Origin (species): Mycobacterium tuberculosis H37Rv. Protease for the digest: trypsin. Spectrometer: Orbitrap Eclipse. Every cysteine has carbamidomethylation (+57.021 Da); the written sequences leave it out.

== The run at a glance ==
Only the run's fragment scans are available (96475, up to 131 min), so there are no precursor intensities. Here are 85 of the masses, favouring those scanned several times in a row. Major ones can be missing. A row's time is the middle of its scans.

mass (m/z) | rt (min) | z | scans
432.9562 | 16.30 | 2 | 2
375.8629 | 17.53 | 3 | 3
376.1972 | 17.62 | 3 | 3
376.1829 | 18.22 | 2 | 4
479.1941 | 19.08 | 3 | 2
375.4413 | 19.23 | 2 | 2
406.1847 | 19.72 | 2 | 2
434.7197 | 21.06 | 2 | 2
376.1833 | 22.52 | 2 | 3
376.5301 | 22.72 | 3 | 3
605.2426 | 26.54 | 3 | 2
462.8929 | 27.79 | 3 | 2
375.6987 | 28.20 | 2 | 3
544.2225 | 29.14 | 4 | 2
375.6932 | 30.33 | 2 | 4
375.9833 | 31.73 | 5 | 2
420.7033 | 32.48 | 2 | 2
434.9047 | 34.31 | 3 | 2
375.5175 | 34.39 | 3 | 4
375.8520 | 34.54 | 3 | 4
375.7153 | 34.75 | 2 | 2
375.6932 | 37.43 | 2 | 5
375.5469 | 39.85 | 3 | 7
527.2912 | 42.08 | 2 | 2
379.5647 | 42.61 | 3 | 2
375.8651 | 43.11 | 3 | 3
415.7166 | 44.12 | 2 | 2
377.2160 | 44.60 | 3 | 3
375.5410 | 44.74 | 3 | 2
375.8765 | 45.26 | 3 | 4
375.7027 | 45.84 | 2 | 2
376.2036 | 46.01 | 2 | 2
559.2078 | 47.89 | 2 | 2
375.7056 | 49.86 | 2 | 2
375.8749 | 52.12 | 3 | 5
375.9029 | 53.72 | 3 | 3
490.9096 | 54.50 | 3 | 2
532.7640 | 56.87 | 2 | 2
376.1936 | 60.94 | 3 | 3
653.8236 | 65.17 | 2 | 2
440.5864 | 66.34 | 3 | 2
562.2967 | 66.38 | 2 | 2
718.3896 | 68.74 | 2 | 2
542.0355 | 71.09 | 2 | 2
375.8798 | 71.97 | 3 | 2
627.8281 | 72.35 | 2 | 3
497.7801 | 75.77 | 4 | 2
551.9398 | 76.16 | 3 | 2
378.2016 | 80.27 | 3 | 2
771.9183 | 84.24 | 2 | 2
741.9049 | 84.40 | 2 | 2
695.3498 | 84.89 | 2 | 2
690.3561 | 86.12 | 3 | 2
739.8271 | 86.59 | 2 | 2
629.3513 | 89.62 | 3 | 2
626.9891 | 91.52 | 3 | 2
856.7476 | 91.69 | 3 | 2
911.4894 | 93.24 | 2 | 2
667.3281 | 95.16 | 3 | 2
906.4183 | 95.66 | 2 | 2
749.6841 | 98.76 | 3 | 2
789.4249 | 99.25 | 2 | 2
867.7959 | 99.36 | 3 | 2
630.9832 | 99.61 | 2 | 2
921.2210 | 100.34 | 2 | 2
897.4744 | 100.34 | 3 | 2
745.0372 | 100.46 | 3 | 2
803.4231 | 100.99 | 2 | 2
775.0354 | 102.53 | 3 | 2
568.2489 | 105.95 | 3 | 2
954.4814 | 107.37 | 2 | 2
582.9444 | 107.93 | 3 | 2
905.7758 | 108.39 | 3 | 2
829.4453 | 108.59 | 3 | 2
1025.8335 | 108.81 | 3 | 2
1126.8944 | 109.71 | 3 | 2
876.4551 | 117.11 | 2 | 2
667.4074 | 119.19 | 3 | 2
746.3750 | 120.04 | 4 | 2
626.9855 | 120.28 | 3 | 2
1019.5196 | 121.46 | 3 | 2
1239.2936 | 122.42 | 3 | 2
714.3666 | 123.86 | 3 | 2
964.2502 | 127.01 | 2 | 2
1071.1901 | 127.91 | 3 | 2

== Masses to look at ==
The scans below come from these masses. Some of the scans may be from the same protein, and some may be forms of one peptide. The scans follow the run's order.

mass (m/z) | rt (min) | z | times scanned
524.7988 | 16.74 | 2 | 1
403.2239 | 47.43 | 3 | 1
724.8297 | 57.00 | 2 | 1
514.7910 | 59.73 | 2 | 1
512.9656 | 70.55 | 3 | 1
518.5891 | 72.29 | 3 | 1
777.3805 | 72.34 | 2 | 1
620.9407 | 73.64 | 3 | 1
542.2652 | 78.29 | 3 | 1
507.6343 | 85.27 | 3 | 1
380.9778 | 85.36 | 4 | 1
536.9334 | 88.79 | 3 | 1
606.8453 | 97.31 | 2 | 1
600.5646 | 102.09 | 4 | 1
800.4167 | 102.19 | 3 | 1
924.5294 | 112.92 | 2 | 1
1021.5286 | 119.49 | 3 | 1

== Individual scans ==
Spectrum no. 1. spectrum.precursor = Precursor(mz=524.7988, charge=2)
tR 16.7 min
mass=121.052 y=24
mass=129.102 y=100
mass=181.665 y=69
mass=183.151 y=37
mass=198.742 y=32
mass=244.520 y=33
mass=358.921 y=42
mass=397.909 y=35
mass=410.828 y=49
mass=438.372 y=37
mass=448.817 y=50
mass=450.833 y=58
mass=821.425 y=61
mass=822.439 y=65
What each peak is: 821.425 [y7], 129.102 [y1-H2O]
Matches:
  KVSAHELHK, 0.60

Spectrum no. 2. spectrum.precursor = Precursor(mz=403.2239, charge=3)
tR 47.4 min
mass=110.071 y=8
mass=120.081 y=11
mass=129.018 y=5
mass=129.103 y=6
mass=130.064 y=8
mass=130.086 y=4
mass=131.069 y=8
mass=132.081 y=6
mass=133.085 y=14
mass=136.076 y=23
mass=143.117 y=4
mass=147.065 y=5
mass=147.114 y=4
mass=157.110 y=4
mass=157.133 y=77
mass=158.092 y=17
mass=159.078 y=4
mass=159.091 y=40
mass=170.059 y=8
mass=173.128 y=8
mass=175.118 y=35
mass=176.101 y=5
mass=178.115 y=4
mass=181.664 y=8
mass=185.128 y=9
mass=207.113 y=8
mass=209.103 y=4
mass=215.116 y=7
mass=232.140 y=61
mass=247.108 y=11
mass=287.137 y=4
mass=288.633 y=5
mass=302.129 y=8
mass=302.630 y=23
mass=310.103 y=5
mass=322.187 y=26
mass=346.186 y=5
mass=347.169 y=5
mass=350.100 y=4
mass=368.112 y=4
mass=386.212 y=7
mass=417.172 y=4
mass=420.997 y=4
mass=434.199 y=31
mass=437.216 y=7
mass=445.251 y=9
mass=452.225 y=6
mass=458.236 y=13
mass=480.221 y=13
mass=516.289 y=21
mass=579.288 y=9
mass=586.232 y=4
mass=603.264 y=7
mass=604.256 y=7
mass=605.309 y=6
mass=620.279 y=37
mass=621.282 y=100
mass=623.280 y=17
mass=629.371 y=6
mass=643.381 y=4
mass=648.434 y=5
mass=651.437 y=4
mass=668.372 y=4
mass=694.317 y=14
What each peak is: 175.118 [y1], 232.140 [y2], 346.186 [y3], 445.251 [y4], 516.289 [y5], 629.371 [y6], 209.103 [b2], 480.221 [b5], 579.288 [b6], 157.110 [y1-H2O], 158.092 [y1-NH3], 215.116 [y2-NH3], 452.225 [a5], 110.071 [Imm-H]
Matches:
  HADGVVIAVNGR, 0.99
Another precursor seems to contribute: AIWSDGR, 2+, precursor 402.70. Ions: 185.128 [b2], 347.169 [y3], 434.199 [y4], 458.236 [b4], 620.279 [y5]

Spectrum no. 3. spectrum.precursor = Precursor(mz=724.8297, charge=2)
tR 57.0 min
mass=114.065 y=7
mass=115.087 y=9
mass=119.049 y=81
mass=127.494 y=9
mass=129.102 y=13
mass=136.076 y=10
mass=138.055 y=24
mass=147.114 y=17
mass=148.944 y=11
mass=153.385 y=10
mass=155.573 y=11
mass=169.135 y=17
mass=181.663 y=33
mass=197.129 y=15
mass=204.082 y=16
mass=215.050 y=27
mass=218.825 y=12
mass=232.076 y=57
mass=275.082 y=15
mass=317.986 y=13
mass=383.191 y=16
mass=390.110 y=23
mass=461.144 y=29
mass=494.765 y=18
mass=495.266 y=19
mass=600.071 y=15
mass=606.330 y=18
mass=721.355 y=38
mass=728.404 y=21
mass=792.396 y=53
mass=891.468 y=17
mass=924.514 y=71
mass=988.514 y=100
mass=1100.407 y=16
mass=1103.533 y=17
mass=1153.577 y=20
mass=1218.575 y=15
What each peak is: 147.114 [y1], 606.330 [y5], 721.355 [y6], 792.396 [y7], 891.468 [y8], 988.514 [y9], 494.765 [y9 2+], 1103.533 [y10], 232.076 [b2], 461.144 [b4], 129.102 [y1-H2O], 924.514 [y9-CH4SO], 204.082 [a2], 169.135 [internal PV-CO], 197.129 [internal PV], 275.082 [internal CN], 383.191 [internal DPVA], 390.110 [internal CND], 495.266 [y9 2+ iso1]
Matches:
  ACNDPVADQLM[Oxidation]AK, 0.99

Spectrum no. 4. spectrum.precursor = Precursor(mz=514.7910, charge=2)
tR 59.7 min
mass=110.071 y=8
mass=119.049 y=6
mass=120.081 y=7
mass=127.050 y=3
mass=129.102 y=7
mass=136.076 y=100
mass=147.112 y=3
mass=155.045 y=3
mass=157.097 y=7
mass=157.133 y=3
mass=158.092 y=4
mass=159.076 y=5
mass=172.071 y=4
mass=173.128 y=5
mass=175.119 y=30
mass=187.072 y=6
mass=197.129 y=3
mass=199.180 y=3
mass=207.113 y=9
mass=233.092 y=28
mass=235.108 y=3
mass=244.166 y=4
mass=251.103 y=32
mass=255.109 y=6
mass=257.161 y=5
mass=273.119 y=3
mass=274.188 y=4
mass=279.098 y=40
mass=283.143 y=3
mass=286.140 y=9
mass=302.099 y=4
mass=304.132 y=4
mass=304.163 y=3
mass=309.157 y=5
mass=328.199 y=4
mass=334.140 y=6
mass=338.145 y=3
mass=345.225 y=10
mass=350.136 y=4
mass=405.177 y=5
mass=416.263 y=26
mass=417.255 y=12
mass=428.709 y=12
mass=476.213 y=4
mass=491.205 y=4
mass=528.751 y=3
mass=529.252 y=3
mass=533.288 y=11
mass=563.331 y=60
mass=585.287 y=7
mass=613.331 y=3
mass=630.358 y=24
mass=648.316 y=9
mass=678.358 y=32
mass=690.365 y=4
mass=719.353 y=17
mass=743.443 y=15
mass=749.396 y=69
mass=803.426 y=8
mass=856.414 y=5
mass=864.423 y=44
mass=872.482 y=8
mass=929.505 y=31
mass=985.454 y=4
What each peak is: 175.119 [y1], 304.163 [y2], 630.358 [y5], 743.443 [y6], 872.482 [y7], 929.505 [y8], 157.097 [b2], 286.140 [b3], 158.092 [y1-NH3], 613.331 [y5-NH3], 129.102 [a2]
Matches:
  VGEINVIER, 0.99
Another precursor seems to contribute: YDADFAAVR, 2+, precursor 514.25. Ions: 274.188 [y2], 279.098 [b2], 345.225 [y3], 350.136 [b3], 416.263 [y4], 563.331 [y5], 678.358 [y6], 749.396 [y7], 864.423 [y8]

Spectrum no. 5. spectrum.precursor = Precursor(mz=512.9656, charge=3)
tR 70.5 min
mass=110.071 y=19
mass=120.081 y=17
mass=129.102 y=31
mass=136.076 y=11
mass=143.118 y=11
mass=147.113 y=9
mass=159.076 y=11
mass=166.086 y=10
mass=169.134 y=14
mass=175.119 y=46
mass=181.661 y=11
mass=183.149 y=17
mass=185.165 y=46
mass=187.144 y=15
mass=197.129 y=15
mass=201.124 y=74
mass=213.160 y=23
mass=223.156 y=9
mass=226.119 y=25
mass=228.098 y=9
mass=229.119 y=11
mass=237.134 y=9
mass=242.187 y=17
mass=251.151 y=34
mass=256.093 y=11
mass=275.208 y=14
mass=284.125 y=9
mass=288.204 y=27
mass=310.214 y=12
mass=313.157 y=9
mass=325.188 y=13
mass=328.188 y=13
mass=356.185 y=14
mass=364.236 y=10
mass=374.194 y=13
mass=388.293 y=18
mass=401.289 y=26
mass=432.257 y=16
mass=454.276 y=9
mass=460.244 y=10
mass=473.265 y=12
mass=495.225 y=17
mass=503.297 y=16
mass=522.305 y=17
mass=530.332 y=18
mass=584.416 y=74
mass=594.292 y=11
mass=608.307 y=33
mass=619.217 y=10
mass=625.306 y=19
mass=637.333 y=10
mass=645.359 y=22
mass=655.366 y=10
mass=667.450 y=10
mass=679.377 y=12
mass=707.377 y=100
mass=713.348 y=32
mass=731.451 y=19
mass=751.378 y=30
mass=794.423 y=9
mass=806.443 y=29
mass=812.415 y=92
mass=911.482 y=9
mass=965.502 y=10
What each peak is: 147.113 [y1], 275.208 [y2], 388.293 [y3], 584.416 [y5], 731.451 [y6], 251.151 [b2], 364.236 [b3], 608.307 [b5], 707.377 [b6], 806.443 [b7], 129.102 [y1-H2O], 667.450 [y6-CH4SO], 223.156 [a2], 679.377 [a6], 310.214 [internal PVL], 328.188 [internal EVV], 110.071 [Imm-H]
Matches:
  IHLDEVVM[Oxidation]PVLKK, 0.99
Another precursor seems to contribute: HVHVVTINDYLAR, 3+, precursor 512.95. Ions: 175.119 [y1], 237.134 [b2], 374.194 [b3], 473.265 [b4], 522.305 [y4], 637.333 [y5], 751.378 [y6], 965.502 [y8]

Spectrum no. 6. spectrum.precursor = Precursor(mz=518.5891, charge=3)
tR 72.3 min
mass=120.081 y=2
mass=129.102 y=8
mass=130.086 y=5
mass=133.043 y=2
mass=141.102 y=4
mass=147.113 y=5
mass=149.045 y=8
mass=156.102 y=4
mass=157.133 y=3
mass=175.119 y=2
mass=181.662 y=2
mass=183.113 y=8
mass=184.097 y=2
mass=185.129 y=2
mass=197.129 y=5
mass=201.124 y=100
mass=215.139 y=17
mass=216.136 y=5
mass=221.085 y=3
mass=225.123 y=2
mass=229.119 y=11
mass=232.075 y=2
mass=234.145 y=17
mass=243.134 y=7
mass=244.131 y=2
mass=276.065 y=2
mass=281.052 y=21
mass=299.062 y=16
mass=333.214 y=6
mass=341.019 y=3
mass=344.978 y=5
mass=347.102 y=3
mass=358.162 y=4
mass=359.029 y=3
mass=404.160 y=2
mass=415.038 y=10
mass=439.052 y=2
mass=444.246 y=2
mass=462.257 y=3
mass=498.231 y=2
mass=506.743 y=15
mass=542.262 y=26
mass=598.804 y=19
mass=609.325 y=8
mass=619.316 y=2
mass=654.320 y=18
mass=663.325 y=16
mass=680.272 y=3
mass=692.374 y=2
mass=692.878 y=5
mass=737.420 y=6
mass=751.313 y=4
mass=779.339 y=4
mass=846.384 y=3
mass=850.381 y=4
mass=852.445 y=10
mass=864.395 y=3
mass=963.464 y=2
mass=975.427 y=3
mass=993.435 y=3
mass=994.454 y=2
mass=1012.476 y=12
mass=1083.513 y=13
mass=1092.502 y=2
What each peak is: 147.113 [y1], 234.145 [y2], 333.214 [y3], 462.257 [y4], 609.325 [y5], 737.420 [y6], 852.445 [y7], 1012.476 [y8], 506.743 [y8 2+], 1083.513 [y9], 542.262 [y9 2+], 598.804 [y10 2+], 663.325 [y11 2+], 229.119 [b2], 358.162 [b3], 1092.502 [b9], 129.102 [y1-H2O], 130.086 [y1-NH3], 216.136 [y2-H2O], 444.246 [y4-H2O], 498.231 [y8-NH3 2+], 654.320 [y11-H2O 2+], 201.124 [a2], 157.133 [internal LA-CO], 185.129 [internal LA], 215.139 [internal LE-CO], 225.123 [internal LE-H2O], 232.075 [internal AC], 243.134 [internal LE], 244.131 [internal DK], 276.065 [internal CD], 347.102 [internal ACD], 404.160 [internal CDK], 120.081 [Imm-F], 133.043 [Imm-C(cam)]
Matches:
  DLELACDKFEVSK, 0.99

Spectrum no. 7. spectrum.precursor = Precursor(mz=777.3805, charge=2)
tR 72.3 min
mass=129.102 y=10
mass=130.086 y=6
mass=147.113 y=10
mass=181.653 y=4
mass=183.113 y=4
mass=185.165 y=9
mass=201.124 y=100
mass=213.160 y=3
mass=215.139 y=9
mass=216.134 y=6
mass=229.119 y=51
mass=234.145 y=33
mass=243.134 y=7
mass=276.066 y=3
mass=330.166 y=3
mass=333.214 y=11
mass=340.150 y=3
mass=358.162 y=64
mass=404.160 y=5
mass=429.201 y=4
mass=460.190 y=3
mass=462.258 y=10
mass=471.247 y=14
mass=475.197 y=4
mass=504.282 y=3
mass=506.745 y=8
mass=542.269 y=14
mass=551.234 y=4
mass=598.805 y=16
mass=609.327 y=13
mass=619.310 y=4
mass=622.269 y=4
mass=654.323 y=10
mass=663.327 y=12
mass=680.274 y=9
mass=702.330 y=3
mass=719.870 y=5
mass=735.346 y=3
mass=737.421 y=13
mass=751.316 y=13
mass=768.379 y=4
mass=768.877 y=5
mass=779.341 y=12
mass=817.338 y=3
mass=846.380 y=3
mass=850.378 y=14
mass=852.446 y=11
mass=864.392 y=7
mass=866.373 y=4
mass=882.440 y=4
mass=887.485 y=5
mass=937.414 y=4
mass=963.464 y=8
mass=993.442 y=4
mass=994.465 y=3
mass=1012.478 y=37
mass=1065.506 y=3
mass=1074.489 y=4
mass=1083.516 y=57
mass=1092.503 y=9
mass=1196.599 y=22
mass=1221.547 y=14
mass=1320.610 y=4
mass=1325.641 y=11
Same neutral mass as scan 6, in a different charge state and at about the same time. Recurring here: scan 6's y5, y6, y7, y8, y8 2+, y9, y10 2+ and y11 2+.
What each peak is: 147.113 [y1], 234.145 [y2], 333.214 [y3], 462.258 [y4], 609.327 [y5], 737.421 [y6], 852.446 [y7], 1012.478 [y8], 506.745 [y8 2+], 1083.516 [y9], 1196.599 [y10], 598.805 [y10 2+], 1325.641 [y11], 663.327 [y11 2+], 719.870 [y12 2+], 229.119 [b2], 358.162 [b3], 471.247 [b4], 817.338 [b7], 1092.503 [b9], 1221.547 [b10], 1320.610 [b11], 129.102 [y1-H2O], 130.086 [y1-NH3], 216.134 [y2-H2O], 994.465 [y8-H2O], 1065.506 [y9-H2O], 654.323 [y11-H2O 2+], 340.150 [b3-H2O], 1074.489 [b9-H2O], 201.124 [a2], 330.166 [a3], 768.379 [p-H2O 2+], 215.139 [internal LE-CO], 243.134 [internal LE], 276.066 [internal CD], 404.160 [internal CDK], 460.190 [internal LACD], 475.197 [internal ACDK], 504.282 [internal KFEV], 551.234 [internal CDKF], 768.877 [p-H2O 2+ iso1]
Matches:
  DLELACDKFEVSK, 0.99

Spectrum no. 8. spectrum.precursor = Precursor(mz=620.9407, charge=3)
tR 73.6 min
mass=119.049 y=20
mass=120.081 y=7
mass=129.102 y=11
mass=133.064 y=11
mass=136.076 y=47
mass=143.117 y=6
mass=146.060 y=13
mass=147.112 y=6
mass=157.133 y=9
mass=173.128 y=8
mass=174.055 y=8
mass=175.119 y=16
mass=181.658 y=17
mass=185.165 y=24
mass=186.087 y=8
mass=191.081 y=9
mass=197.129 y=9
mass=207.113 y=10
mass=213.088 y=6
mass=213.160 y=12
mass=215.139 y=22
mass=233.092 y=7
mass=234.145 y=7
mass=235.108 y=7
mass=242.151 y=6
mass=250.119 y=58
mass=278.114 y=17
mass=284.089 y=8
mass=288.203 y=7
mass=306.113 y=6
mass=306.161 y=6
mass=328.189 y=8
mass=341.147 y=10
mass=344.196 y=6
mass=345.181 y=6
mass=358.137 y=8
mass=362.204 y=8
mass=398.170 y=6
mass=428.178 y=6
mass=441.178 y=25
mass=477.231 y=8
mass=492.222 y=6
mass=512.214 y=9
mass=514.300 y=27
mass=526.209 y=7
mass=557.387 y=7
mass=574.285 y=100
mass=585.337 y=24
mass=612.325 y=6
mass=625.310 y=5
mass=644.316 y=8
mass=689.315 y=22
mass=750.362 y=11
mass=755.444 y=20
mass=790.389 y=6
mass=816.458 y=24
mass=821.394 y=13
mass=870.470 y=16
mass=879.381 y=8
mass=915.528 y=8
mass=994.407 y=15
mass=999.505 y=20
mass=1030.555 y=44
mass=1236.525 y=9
What each peak is: 147.112 [y1], 234.145 [y2], 362.204 [y3], 477.231 [y4], 574.285 [y5], 689.315 [y6], 879.381 [y7], 994.407 [y8], 1236.525 [y11], 278.114 [b2], 441.178 [b3], 512.214 [b4], 625.310 [b5], 129.102 [y1-H2O], 344.196 [y3-H2O], 345.181 [y3-NH3], 250.119 [a2], 242.151 [internal ALG], 341.147 [internal PDQ], 358.137 [internal GGQD], 398.170 [internal YYA], 428.178 [internal PDQS], 136.076 [Imm-Y]
Matches:
  NYYALGGQDW[Trp->Kynurenin]DPDQSK, 0.90

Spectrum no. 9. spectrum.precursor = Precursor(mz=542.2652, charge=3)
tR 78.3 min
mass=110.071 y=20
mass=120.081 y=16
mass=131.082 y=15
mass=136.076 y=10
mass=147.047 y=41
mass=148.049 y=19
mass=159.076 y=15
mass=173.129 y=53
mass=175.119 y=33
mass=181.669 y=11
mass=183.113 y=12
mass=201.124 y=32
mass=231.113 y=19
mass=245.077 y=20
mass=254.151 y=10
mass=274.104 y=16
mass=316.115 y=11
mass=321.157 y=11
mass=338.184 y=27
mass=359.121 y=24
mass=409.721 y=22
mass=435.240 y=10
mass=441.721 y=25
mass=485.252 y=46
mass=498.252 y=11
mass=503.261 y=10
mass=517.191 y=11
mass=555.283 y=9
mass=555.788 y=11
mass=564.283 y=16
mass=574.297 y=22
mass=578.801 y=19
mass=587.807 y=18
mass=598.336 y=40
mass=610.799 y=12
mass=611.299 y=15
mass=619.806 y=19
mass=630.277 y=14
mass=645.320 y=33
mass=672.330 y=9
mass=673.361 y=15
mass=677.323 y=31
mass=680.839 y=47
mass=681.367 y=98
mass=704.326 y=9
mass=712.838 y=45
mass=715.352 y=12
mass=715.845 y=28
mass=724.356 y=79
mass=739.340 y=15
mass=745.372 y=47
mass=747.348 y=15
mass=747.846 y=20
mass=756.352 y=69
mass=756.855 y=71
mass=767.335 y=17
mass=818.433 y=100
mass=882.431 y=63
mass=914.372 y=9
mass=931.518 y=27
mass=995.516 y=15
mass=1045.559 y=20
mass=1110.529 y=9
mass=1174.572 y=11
What each peak is: 175.119 [y1], 338.184 [y2], 485.252 [y3], 598.336 [y4], 745.372 [y5], 882.431 [y6], 441.721 [y6 2+], 995.516 [y7], 555.283 [y8 2+], 619.806 [y9 2+], 677.323 [y10 2+], 712.838 [y11 2+], 756.352 [y12 2+], 201.124 [b2], 630.277 [b6], 321.157 [y2-NH3], 818.433 [y6-CH4SO], 409.721 [y6-CH4SO 2+], 931.518 [y7-CH4SO], 1045.559 [y8-CH4SO], 587.807 [y9-CH4SO 2+], 610.799 [y9-H2O 2+], 645.320 [y10-CH4SO 2+], 680.839 [y11-CH4SO 2+], 704.326 [y11-NH3 2+], 724.356 [y12-CH4SO 2+], 747.348 [y12-H2O 2+], 747.846 [y12-NH3 2+], 183.113 [b2-H2O], 254.151 [b3-H2O], 173.129 [a2], 131.082 [internal SA-CO], 159.076 [internal SA], 245.077 [internal DE], 274.104 [internal SAD], 316.115 [internal ADE], 359.121 [internal DEN], 110.071 [Imm-H], 120.081 [Imm-F], 136.076 [Imm-Y], 555.788 [y8 2+ iso1], 611.299 [y9-H2O 2+ iso1], 756.855 [y12 2+ iso1]
Matches:
  ISADENLHM[Oxidation]IFYR, 0.99

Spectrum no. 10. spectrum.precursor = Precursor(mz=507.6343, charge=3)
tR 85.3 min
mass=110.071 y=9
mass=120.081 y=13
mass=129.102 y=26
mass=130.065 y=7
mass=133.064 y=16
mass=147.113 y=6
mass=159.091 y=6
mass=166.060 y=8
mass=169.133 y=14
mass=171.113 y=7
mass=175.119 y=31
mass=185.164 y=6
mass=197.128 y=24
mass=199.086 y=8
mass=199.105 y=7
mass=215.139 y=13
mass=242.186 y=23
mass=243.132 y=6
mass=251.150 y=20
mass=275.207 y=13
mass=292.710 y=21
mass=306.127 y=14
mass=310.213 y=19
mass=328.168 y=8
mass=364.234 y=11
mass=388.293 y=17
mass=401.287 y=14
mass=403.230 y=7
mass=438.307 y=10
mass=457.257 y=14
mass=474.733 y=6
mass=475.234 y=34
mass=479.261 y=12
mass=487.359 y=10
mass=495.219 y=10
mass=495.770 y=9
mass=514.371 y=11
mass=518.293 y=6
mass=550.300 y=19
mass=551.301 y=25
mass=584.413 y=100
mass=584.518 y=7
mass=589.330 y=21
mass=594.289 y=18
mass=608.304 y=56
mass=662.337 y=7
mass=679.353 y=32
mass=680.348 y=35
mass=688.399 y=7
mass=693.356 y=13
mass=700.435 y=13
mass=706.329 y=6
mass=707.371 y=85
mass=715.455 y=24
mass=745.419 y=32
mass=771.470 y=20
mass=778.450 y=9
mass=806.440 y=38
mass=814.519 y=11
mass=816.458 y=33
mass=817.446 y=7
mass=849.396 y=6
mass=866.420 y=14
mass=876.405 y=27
Compared with scan 5, the neutral mass is about 15.99 Da lighter. The peaks in common include that scan's b3, b5, b6, b7, y1, y2, y3 and y5. Moved by the same mass: scan 5's y6 to 715.455.
What each peak is: 147.113 [y1], 275.207 [y2], 388.293 [y3], 487.359 [y4], 584.413 [y5], 292.710 [y5 2+], 715.455 [y6], 814.519 [y7], 251.150 [b2], 364.234 [b3], 479.261 [b4], 608.304 [b5], 707.371 [b6], 806.440 [b7], 129.102 [y1-H2O], 778.450 [a7], 310.213 [internal PVL], 328.168 [internal VMP], 438.307 [internal PVLK], 495.219 [internal HLDE], 110.071 [Imm-H]
Matches:
  IHLDEVVMPVLKK, 0.99

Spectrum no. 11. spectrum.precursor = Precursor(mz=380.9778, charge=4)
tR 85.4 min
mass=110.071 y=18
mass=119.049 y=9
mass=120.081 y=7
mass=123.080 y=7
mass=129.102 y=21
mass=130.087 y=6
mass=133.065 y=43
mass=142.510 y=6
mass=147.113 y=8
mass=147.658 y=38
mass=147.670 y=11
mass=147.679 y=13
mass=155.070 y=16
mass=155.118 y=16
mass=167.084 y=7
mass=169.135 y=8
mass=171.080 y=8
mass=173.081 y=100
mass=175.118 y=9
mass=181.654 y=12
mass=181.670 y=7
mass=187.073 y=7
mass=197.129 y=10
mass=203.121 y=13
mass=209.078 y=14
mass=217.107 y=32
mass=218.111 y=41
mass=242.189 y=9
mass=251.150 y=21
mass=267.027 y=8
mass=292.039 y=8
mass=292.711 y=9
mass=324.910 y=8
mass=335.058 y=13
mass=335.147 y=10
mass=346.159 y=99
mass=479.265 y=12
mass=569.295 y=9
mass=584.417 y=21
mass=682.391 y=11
Same neutral mass as scan 10, in a different charge state and at about the same time. The peaks in common include scan 10's b2, b4, y1, y5 and y5 2+.
What each peak is: 147.113 [y1], 584.417 [y5], 292.711 [y5 2+], 251.150 [b2], 479.265 [b4], 129.102 [y1-H2O], 130.087 [y1-NH3], 110.071 [Imm-H]
Matches:
  IHLDEVVMPVLKK, 0.90

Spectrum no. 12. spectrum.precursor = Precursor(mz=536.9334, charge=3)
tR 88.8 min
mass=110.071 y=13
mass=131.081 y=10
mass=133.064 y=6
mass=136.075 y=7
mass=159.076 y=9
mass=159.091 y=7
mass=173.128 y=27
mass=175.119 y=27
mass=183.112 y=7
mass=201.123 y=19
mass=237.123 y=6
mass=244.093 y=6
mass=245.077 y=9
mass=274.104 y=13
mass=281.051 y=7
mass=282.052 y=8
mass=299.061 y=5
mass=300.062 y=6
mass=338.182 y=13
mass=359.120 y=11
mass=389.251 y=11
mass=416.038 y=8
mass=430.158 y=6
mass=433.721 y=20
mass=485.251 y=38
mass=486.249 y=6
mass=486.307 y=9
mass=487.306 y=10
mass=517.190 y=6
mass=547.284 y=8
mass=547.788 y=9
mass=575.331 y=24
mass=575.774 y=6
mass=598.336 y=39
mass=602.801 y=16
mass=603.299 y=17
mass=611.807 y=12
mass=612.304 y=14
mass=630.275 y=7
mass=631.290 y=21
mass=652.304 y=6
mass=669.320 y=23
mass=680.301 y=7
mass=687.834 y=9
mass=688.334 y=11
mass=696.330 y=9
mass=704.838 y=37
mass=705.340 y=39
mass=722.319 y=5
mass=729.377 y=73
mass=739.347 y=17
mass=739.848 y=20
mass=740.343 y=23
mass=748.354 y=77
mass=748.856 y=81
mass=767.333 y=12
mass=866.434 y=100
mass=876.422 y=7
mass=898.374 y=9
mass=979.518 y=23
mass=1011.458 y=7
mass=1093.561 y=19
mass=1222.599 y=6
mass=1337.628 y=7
Compared with scan 9, the neutral mass is about 16.00 Da lighter. The peaks in common include that scan's b2, b6, y1, y2, y3 and y4. Shifted by that mass, divided by the ion's charge: scan 9's y5 to 729.377, y6 to 866.434, y6 2+ to 433.721, y7 to 979.518, y8 2+ to 547.284.
What each peak is: 175.119 [y1], 338.182 [y2], 485.251 [y3], 598.336 [y4], 729.377 [y5], 866.434 [y6], 433.721 [y6 2+], 979.518 [y7], 1093.561 [y8], 547.284 [y8 2+], 1222.599 [y9], 611.807 [y9 2+], 1337.628 [y10], 669.320 [y10 2+], 704.838 [y11 2+], 748.354 [y12 2+], 201.123 [b2], 630.275 [b6], 1011.458 [b9], 602.801 [y9-H2O 2+], 696.330 [y11-NH3 2+], 739.347 [y12-H2O 2+], 739.848 [y12-NH3 2+], 183.112 [b2-H2O], 173.128 [a2], 131.081 [internal SA-CO], 159.076 [internal SA], 244.093 [internal EN], 245.077 [internal DE], 274.104 [internal SAD], 359.120 [internal DEN], 430.158 [internal ADEN], 110.071 [Imm-H], 136.075 [Imm-Y], 547.788 [y8 2+ iso1], 603.299 [y9-H2O 2+ iso1], 612.304 [y9 2+ iso1], 705.340 [y11 2+ iso1], 740.343 [y12-NH3 2+ iso1], 748.856 [y12 2+ iso1]
Matches:
  ISADENLHMIFYR, 0.99

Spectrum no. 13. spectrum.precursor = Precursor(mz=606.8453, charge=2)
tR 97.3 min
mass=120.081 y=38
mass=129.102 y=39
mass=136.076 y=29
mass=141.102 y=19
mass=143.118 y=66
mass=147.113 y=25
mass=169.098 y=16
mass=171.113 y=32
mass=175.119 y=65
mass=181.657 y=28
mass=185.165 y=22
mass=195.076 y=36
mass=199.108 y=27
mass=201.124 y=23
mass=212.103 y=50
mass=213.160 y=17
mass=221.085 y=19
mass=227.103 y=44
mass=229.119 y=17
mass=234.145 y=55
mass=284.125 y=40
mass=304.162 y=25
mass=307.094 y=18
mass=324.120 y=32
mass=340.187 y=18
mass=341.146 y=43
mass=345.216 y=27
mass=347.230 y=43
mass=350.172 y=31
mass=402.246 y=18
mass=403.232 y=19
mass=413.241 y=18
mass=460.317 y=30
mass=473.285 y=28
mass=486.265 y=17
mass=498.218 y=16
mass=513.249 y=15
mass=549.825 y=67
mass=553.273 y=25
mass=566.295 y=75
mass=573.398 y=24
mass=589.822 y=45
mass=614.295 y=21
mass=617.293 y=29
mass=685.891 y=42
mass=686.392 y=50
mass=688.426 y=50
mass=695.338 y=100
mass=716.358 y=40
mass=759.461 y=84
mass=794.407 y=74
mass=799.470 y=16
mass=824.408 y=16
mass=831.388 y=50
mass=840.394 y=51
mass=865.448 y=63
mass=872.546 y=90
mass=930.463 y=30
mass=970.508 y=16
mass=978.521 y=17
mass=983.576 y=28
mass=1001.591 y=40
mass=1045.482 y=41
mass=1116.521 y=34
What each peak is: 147.113 [y1], 234.145 [y2], 347.230 [y3], 460.317 [y4], 573.398 [y5], 688.426 [y6], 759.461 [y7], 872.546 [y8], 1001.591 [y9], 549.825 [y10 2+], 212.103 [b2], 341.146 [b3], 129.102 [y1-H2O], 983.576 [y9-H2O], 195.076 [b2-NH3], 324.120 [b3-NH3], 340.187 [internal PEL], 413.241 [internal LADL]
Matches:
  NPELADLLLSK, 0.99

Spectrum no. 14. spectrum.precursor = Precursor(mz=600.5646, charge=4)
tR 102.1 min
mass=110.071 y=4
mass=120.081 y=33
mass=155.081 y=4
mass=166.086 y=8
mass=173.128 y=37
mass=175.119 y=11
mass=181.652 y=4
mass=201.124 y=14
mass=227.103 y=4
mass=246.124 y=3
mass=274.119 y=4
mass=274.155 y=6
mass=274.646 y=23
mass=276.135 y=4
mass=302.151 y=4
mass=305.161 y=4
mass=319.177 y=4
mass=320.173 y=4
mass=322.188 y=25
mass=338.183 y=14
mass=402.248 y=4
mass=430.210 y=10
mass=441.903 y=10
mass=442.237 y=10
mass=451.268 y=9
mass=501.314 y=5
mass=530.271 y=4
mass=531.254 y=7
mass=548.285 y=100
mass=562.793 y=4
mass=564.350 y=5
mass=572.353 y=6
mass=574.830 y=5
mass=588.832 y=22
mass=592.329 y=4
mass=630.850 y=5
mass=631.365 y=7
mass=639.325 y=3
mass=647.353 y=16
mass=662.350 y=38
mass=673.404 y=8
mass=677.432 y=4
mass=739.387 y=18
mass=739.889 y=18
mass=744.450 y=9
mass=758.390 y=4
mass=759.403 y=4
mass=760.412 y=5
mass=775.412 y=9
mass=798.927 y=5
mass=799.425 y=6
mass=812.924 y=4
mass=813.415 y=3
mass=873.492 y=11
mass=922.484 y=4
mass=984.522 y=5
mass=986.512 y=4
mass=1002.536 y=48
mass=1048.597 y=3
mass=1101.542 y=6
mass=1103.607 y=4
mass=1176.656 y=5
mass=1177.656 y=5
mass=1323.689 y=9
What each peak is: 175.119 [y1], 322.188 [y2], 548.285 [y4], 274.646 [y4 2+], 647.353 [y5], 775.412 [y6], 922.484 [y7], 201.124 [b2], 338.183 [b3], 451.268 [b4], 564.350 [b5], 677.432 [b6], 1048.597 [b9], 1176.656 [b10], 588.832 [b10 2+], 1323.689 [b11], 662.350 [b11 2+], 441.903 [b11 3+], 739.387 [b13 2+], 812.924 [b14 2+], 305.161 [y2-NH3], 530.271 [y4-H2O], 531.254 [y4-NH3], 758.390 [y6-NH3], 320.173 [b3-H2O], 173.128 [a2], 155.081 [internal PG], 227.103 [internal PE], 276.135 [internal FQ], 302.151 [internal PGF], 430.210 [internal PGFQ], 110.071 [Imm-H], 120.081 [Imm-F], 442.237 [b11 3+ iso1], 739.889 [b13 2+ iso1], 1177.656 [b10 iso1]
Matches:
  SLHLILSHFQM[Oxidation]PGFQVPEFR, 0.99

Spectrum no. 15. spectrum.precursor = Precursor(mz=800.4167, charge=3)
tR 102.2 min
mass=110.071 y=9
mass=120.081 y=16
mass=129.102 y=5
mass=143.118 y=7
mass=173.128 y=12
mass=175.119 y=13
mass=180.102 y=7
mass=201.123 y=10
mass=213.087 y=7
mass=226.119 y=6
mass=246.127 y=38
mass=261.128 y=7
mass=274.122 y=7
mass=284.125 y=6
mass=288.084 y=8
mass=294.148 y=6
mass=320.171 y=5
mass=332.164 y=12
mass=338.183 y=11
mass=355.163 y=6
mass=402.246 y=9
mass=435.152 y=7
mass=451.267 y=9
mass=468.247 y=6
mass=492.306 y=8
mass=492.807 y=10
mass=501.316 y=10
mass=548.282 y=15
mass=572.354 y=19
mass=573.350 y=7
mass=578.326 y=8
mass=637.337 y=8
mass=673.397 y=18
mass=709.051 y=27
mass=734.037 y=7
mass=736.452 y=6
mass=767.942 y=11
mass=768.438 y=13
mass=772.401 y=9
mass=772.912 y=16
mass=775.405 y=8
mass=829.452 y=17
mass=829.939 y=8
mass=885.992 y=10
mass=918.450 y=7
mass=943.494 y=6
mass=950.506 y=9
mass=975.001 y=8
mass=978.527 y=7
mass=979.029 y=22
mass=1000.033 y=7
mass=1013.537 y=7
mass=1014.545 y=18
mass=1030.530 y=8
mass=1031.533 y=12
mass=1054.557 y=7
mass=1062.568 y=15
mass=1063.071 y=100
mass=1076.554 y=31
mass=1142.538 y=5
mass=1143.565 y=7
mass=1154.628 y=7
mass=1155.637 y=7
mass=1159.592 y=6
Same neutral mass as scan 14, in a different charge state and at about the same time. Recurring here: that scan's b2, b3, b4, y1, y4 and y6.
What each peak is: 175.119 [y1], 226.119 [y3 2+], 548.282 [y4], 775.405 [y6], 1076.554 [y9], 918.450 [y15 2+], 1031.533 [y17 2+], 201.123 [b2], 338.183 [b3], 451.267 [b4], 975.001 [b17 2+], 1159.592 [y10-CH4SO], 320.171 [b3-H2O], 1030.530 [b18-H2O 2+], 173.128 [a2], 110.071 [Imm-H], 120.081 [Imm-F]
Matches:
  SLHLILSHFQM[Oxidation]PGFQVPEFR, 0.90

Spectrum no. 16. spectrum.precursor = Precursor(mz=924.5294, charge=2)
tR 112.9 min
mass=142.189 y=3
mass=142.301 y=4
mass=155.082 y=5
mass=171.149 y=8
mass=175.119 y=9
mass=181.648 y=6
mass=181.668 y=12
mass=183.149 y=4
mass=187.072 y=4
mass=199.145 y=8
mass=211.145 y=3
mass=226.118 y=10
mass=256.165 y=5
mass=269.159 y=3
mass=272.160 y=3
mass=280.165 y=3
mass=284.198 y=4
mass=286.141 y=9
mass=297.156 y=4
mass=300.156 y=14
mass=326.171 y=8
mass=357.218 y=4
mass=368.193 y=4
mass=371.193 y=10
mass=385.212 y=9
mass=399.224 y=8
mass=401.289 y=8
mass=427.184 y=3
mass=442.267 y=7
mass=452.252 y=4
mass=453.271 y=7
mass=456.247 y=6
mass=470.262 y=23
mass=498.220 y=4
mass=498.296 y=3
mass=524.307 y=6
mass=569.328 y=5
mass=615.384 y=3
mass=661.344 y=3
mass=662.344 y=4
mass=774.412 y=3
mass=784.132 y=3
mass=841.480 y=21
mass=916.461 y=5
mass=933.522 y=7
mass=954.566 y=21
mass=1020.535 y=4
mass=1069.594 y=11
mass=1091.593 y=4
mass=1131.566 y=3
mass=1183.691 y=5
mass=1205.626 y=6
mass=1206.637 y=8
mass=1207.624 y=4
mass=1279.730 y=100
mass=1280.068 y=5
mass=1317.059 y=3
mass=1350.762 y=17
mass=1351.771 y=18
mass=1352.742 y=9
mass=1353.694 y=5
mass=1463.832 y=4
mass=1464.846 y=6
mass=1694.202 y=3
What each peak is: 175.119 [y1], 401.289 [y3], 615.384 [y5], 841.480 [y7], 954.566 [y8], 1069.594 [y9], 1279.730 [y11], 1350.762 [y12], 1463.832 [y13], 199.145 [b2], 256.165 [b3], 385.212 [b4], 498.296 [b5], 569.328 [b6], 171.149 [a2], 183.149 [internal PL-CO], 187.072 [internal GE], 211.145 [internal PL], 286.141 [internal VGE], 300.156 [internal GEL], 326.171 [internal PLD], 371.193 [internal GELA], 399.224 [internal VGEL], 1351.771 [y12 iso1], 1464.846 [y13 iso1]
Matches:
  VVGELAPLDLPEVDLLR, 0.99

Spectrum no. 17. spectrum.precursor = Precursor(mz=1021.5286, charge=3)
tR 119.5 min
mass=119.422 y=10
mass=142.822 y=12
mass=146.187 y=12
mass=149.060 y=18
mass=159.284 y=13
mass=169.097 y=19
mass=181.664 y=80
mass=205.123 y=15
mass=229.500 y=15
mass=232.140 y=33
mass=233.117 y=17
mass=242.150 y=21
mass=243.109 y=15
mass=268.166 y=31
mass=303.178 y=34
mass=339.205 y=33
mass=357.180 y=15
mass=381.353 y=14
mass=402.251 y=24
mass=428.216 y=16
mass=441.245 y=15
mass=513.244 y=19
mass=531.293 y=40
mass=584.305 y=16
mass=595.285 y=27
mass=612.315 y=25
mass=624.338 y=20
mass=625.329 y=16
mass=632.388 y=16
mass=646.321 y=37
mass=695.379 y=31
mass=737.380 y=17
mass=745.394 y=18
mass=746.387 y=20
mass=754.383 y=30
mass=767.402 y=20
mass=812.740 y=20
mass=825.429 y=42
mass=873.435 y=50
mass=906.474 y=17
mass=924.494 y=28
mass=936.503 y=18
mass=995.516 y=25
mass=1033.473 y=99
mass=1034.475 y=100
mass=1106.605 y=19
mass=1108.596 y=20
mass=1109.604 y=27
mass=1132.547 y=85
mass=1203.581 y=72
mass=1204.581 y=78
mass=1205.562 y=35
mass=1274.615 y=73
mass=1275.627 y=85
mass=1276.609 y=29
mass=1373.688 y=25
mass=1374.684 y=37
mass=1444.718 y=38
What each peak is: 232.140 [y2], 303.178 [y3], 402.251 [y4], 531.293 [y5], 646.321 [y6], 745.394 [y7], 873.435 [y8], 1033.473 [y9], 1132.547 [y10], 1203.581 [y11], 1274.615 [y12], 1373.688 [y13], 1444.718 [y14], 243.109 [b3], 513.244 [b6], 612.315 [b7], 754.383 [b9], 825.429 [b10], 924.494 [b11], 995.516 [b12], 1108.596 [b13], 428.216 [y8-H2O 2+], 595.285 [b7-NH3], 906.474 [b11-H2O], 169.097 [internal PA], 242.150 [internal AVA], 268.166 [internal PAV], 339.205 [internal PAVA], 357.180 [internal LGAD], 1034.475 [y9 iso1], 1109.604 [b13 iso1], 1204.581 [y11 iso1], 1275.627 [y12 iso1], 1374.684 [y13 iso1]
Matches:
  GNAAQAVAAAVALGADPAVAVAAVCQVDEVAGR, 0.99

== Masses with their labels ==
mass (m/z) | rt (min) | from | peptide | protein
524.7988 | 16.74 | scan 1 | KVSAHELHK (uncertain) | desA1, if the peptide is right
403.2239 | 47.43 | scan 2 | HADGVVIAVNGR | murT
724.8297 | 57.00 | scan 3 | ACNDPVADQLM[Oxidation]AK | desA1
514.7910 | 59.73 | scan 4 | VGEINVIER | murT
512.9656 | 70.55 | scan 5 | IHLDEVVM[Oxidation]PVLKK | desA1
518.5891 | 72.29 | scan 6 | DLELACDKFEVSK | desA1
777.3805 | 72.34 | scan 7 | DLELACDKFEVSK | desA1
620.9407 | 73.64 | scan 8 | NYYALGGQDW[Trp->Kynurenin]DPDQSK | desA1
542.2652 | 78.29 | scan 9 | ISADENLHM[Oxidation]IFYR | desA1
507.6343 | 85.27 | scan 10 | IHLDEVVMPVLKK | desA1
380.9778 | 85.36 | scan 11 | IHLDEVVMPVLKK | desA1
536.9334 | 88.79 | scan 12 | ISADENLHMIFYR | desA1
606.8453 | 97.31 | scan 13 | NPELADLLLSK | cobQ2
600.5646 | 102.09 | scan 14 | SLHLILSHFQM[Oxidation]PGFQVPEFR | desA1
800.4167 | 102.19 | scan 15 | SLHLILSHFQM[Oxidation]PGFQVPEFR | desA1
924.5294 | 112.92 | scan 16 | VVGELAPLDLPEVDLLR | cobQ2
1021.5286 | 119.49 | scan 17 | GNAAQAVAAAVALGADPAVAVAAVCQVDEVAGR | murT

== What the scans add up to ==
- Scans 2, 4 and 17: 3 peptides of Lipid II isoglutaminyl synthase (glutamine-hydrolyzing) subunit MurT (murT, I6Y4C7). These scans cover residues 139-147, 256-288 and 320-331 of its 413 residues.
- Scans 3, 5, 6, 7, 8, 9, 10, 11, 12, 14 and 15: 6 peptides of Putative acyl-[acyl-carrier-protein] desaturase DesA1 (desA1, P9WNZ7). These scans cover residues 45-60, 180-205, 222-241, 257-269 and 295-307 of its 338 residues. Scan 1 may belong here too.
- Scans 13 and 16: 2 peptides of Lipid II isoglutaminyl synthase (glutamine-hydrolyzing) subunit GatD (cobQ2, I6XI14). These scans cover residues 197-224 of its 231 residues.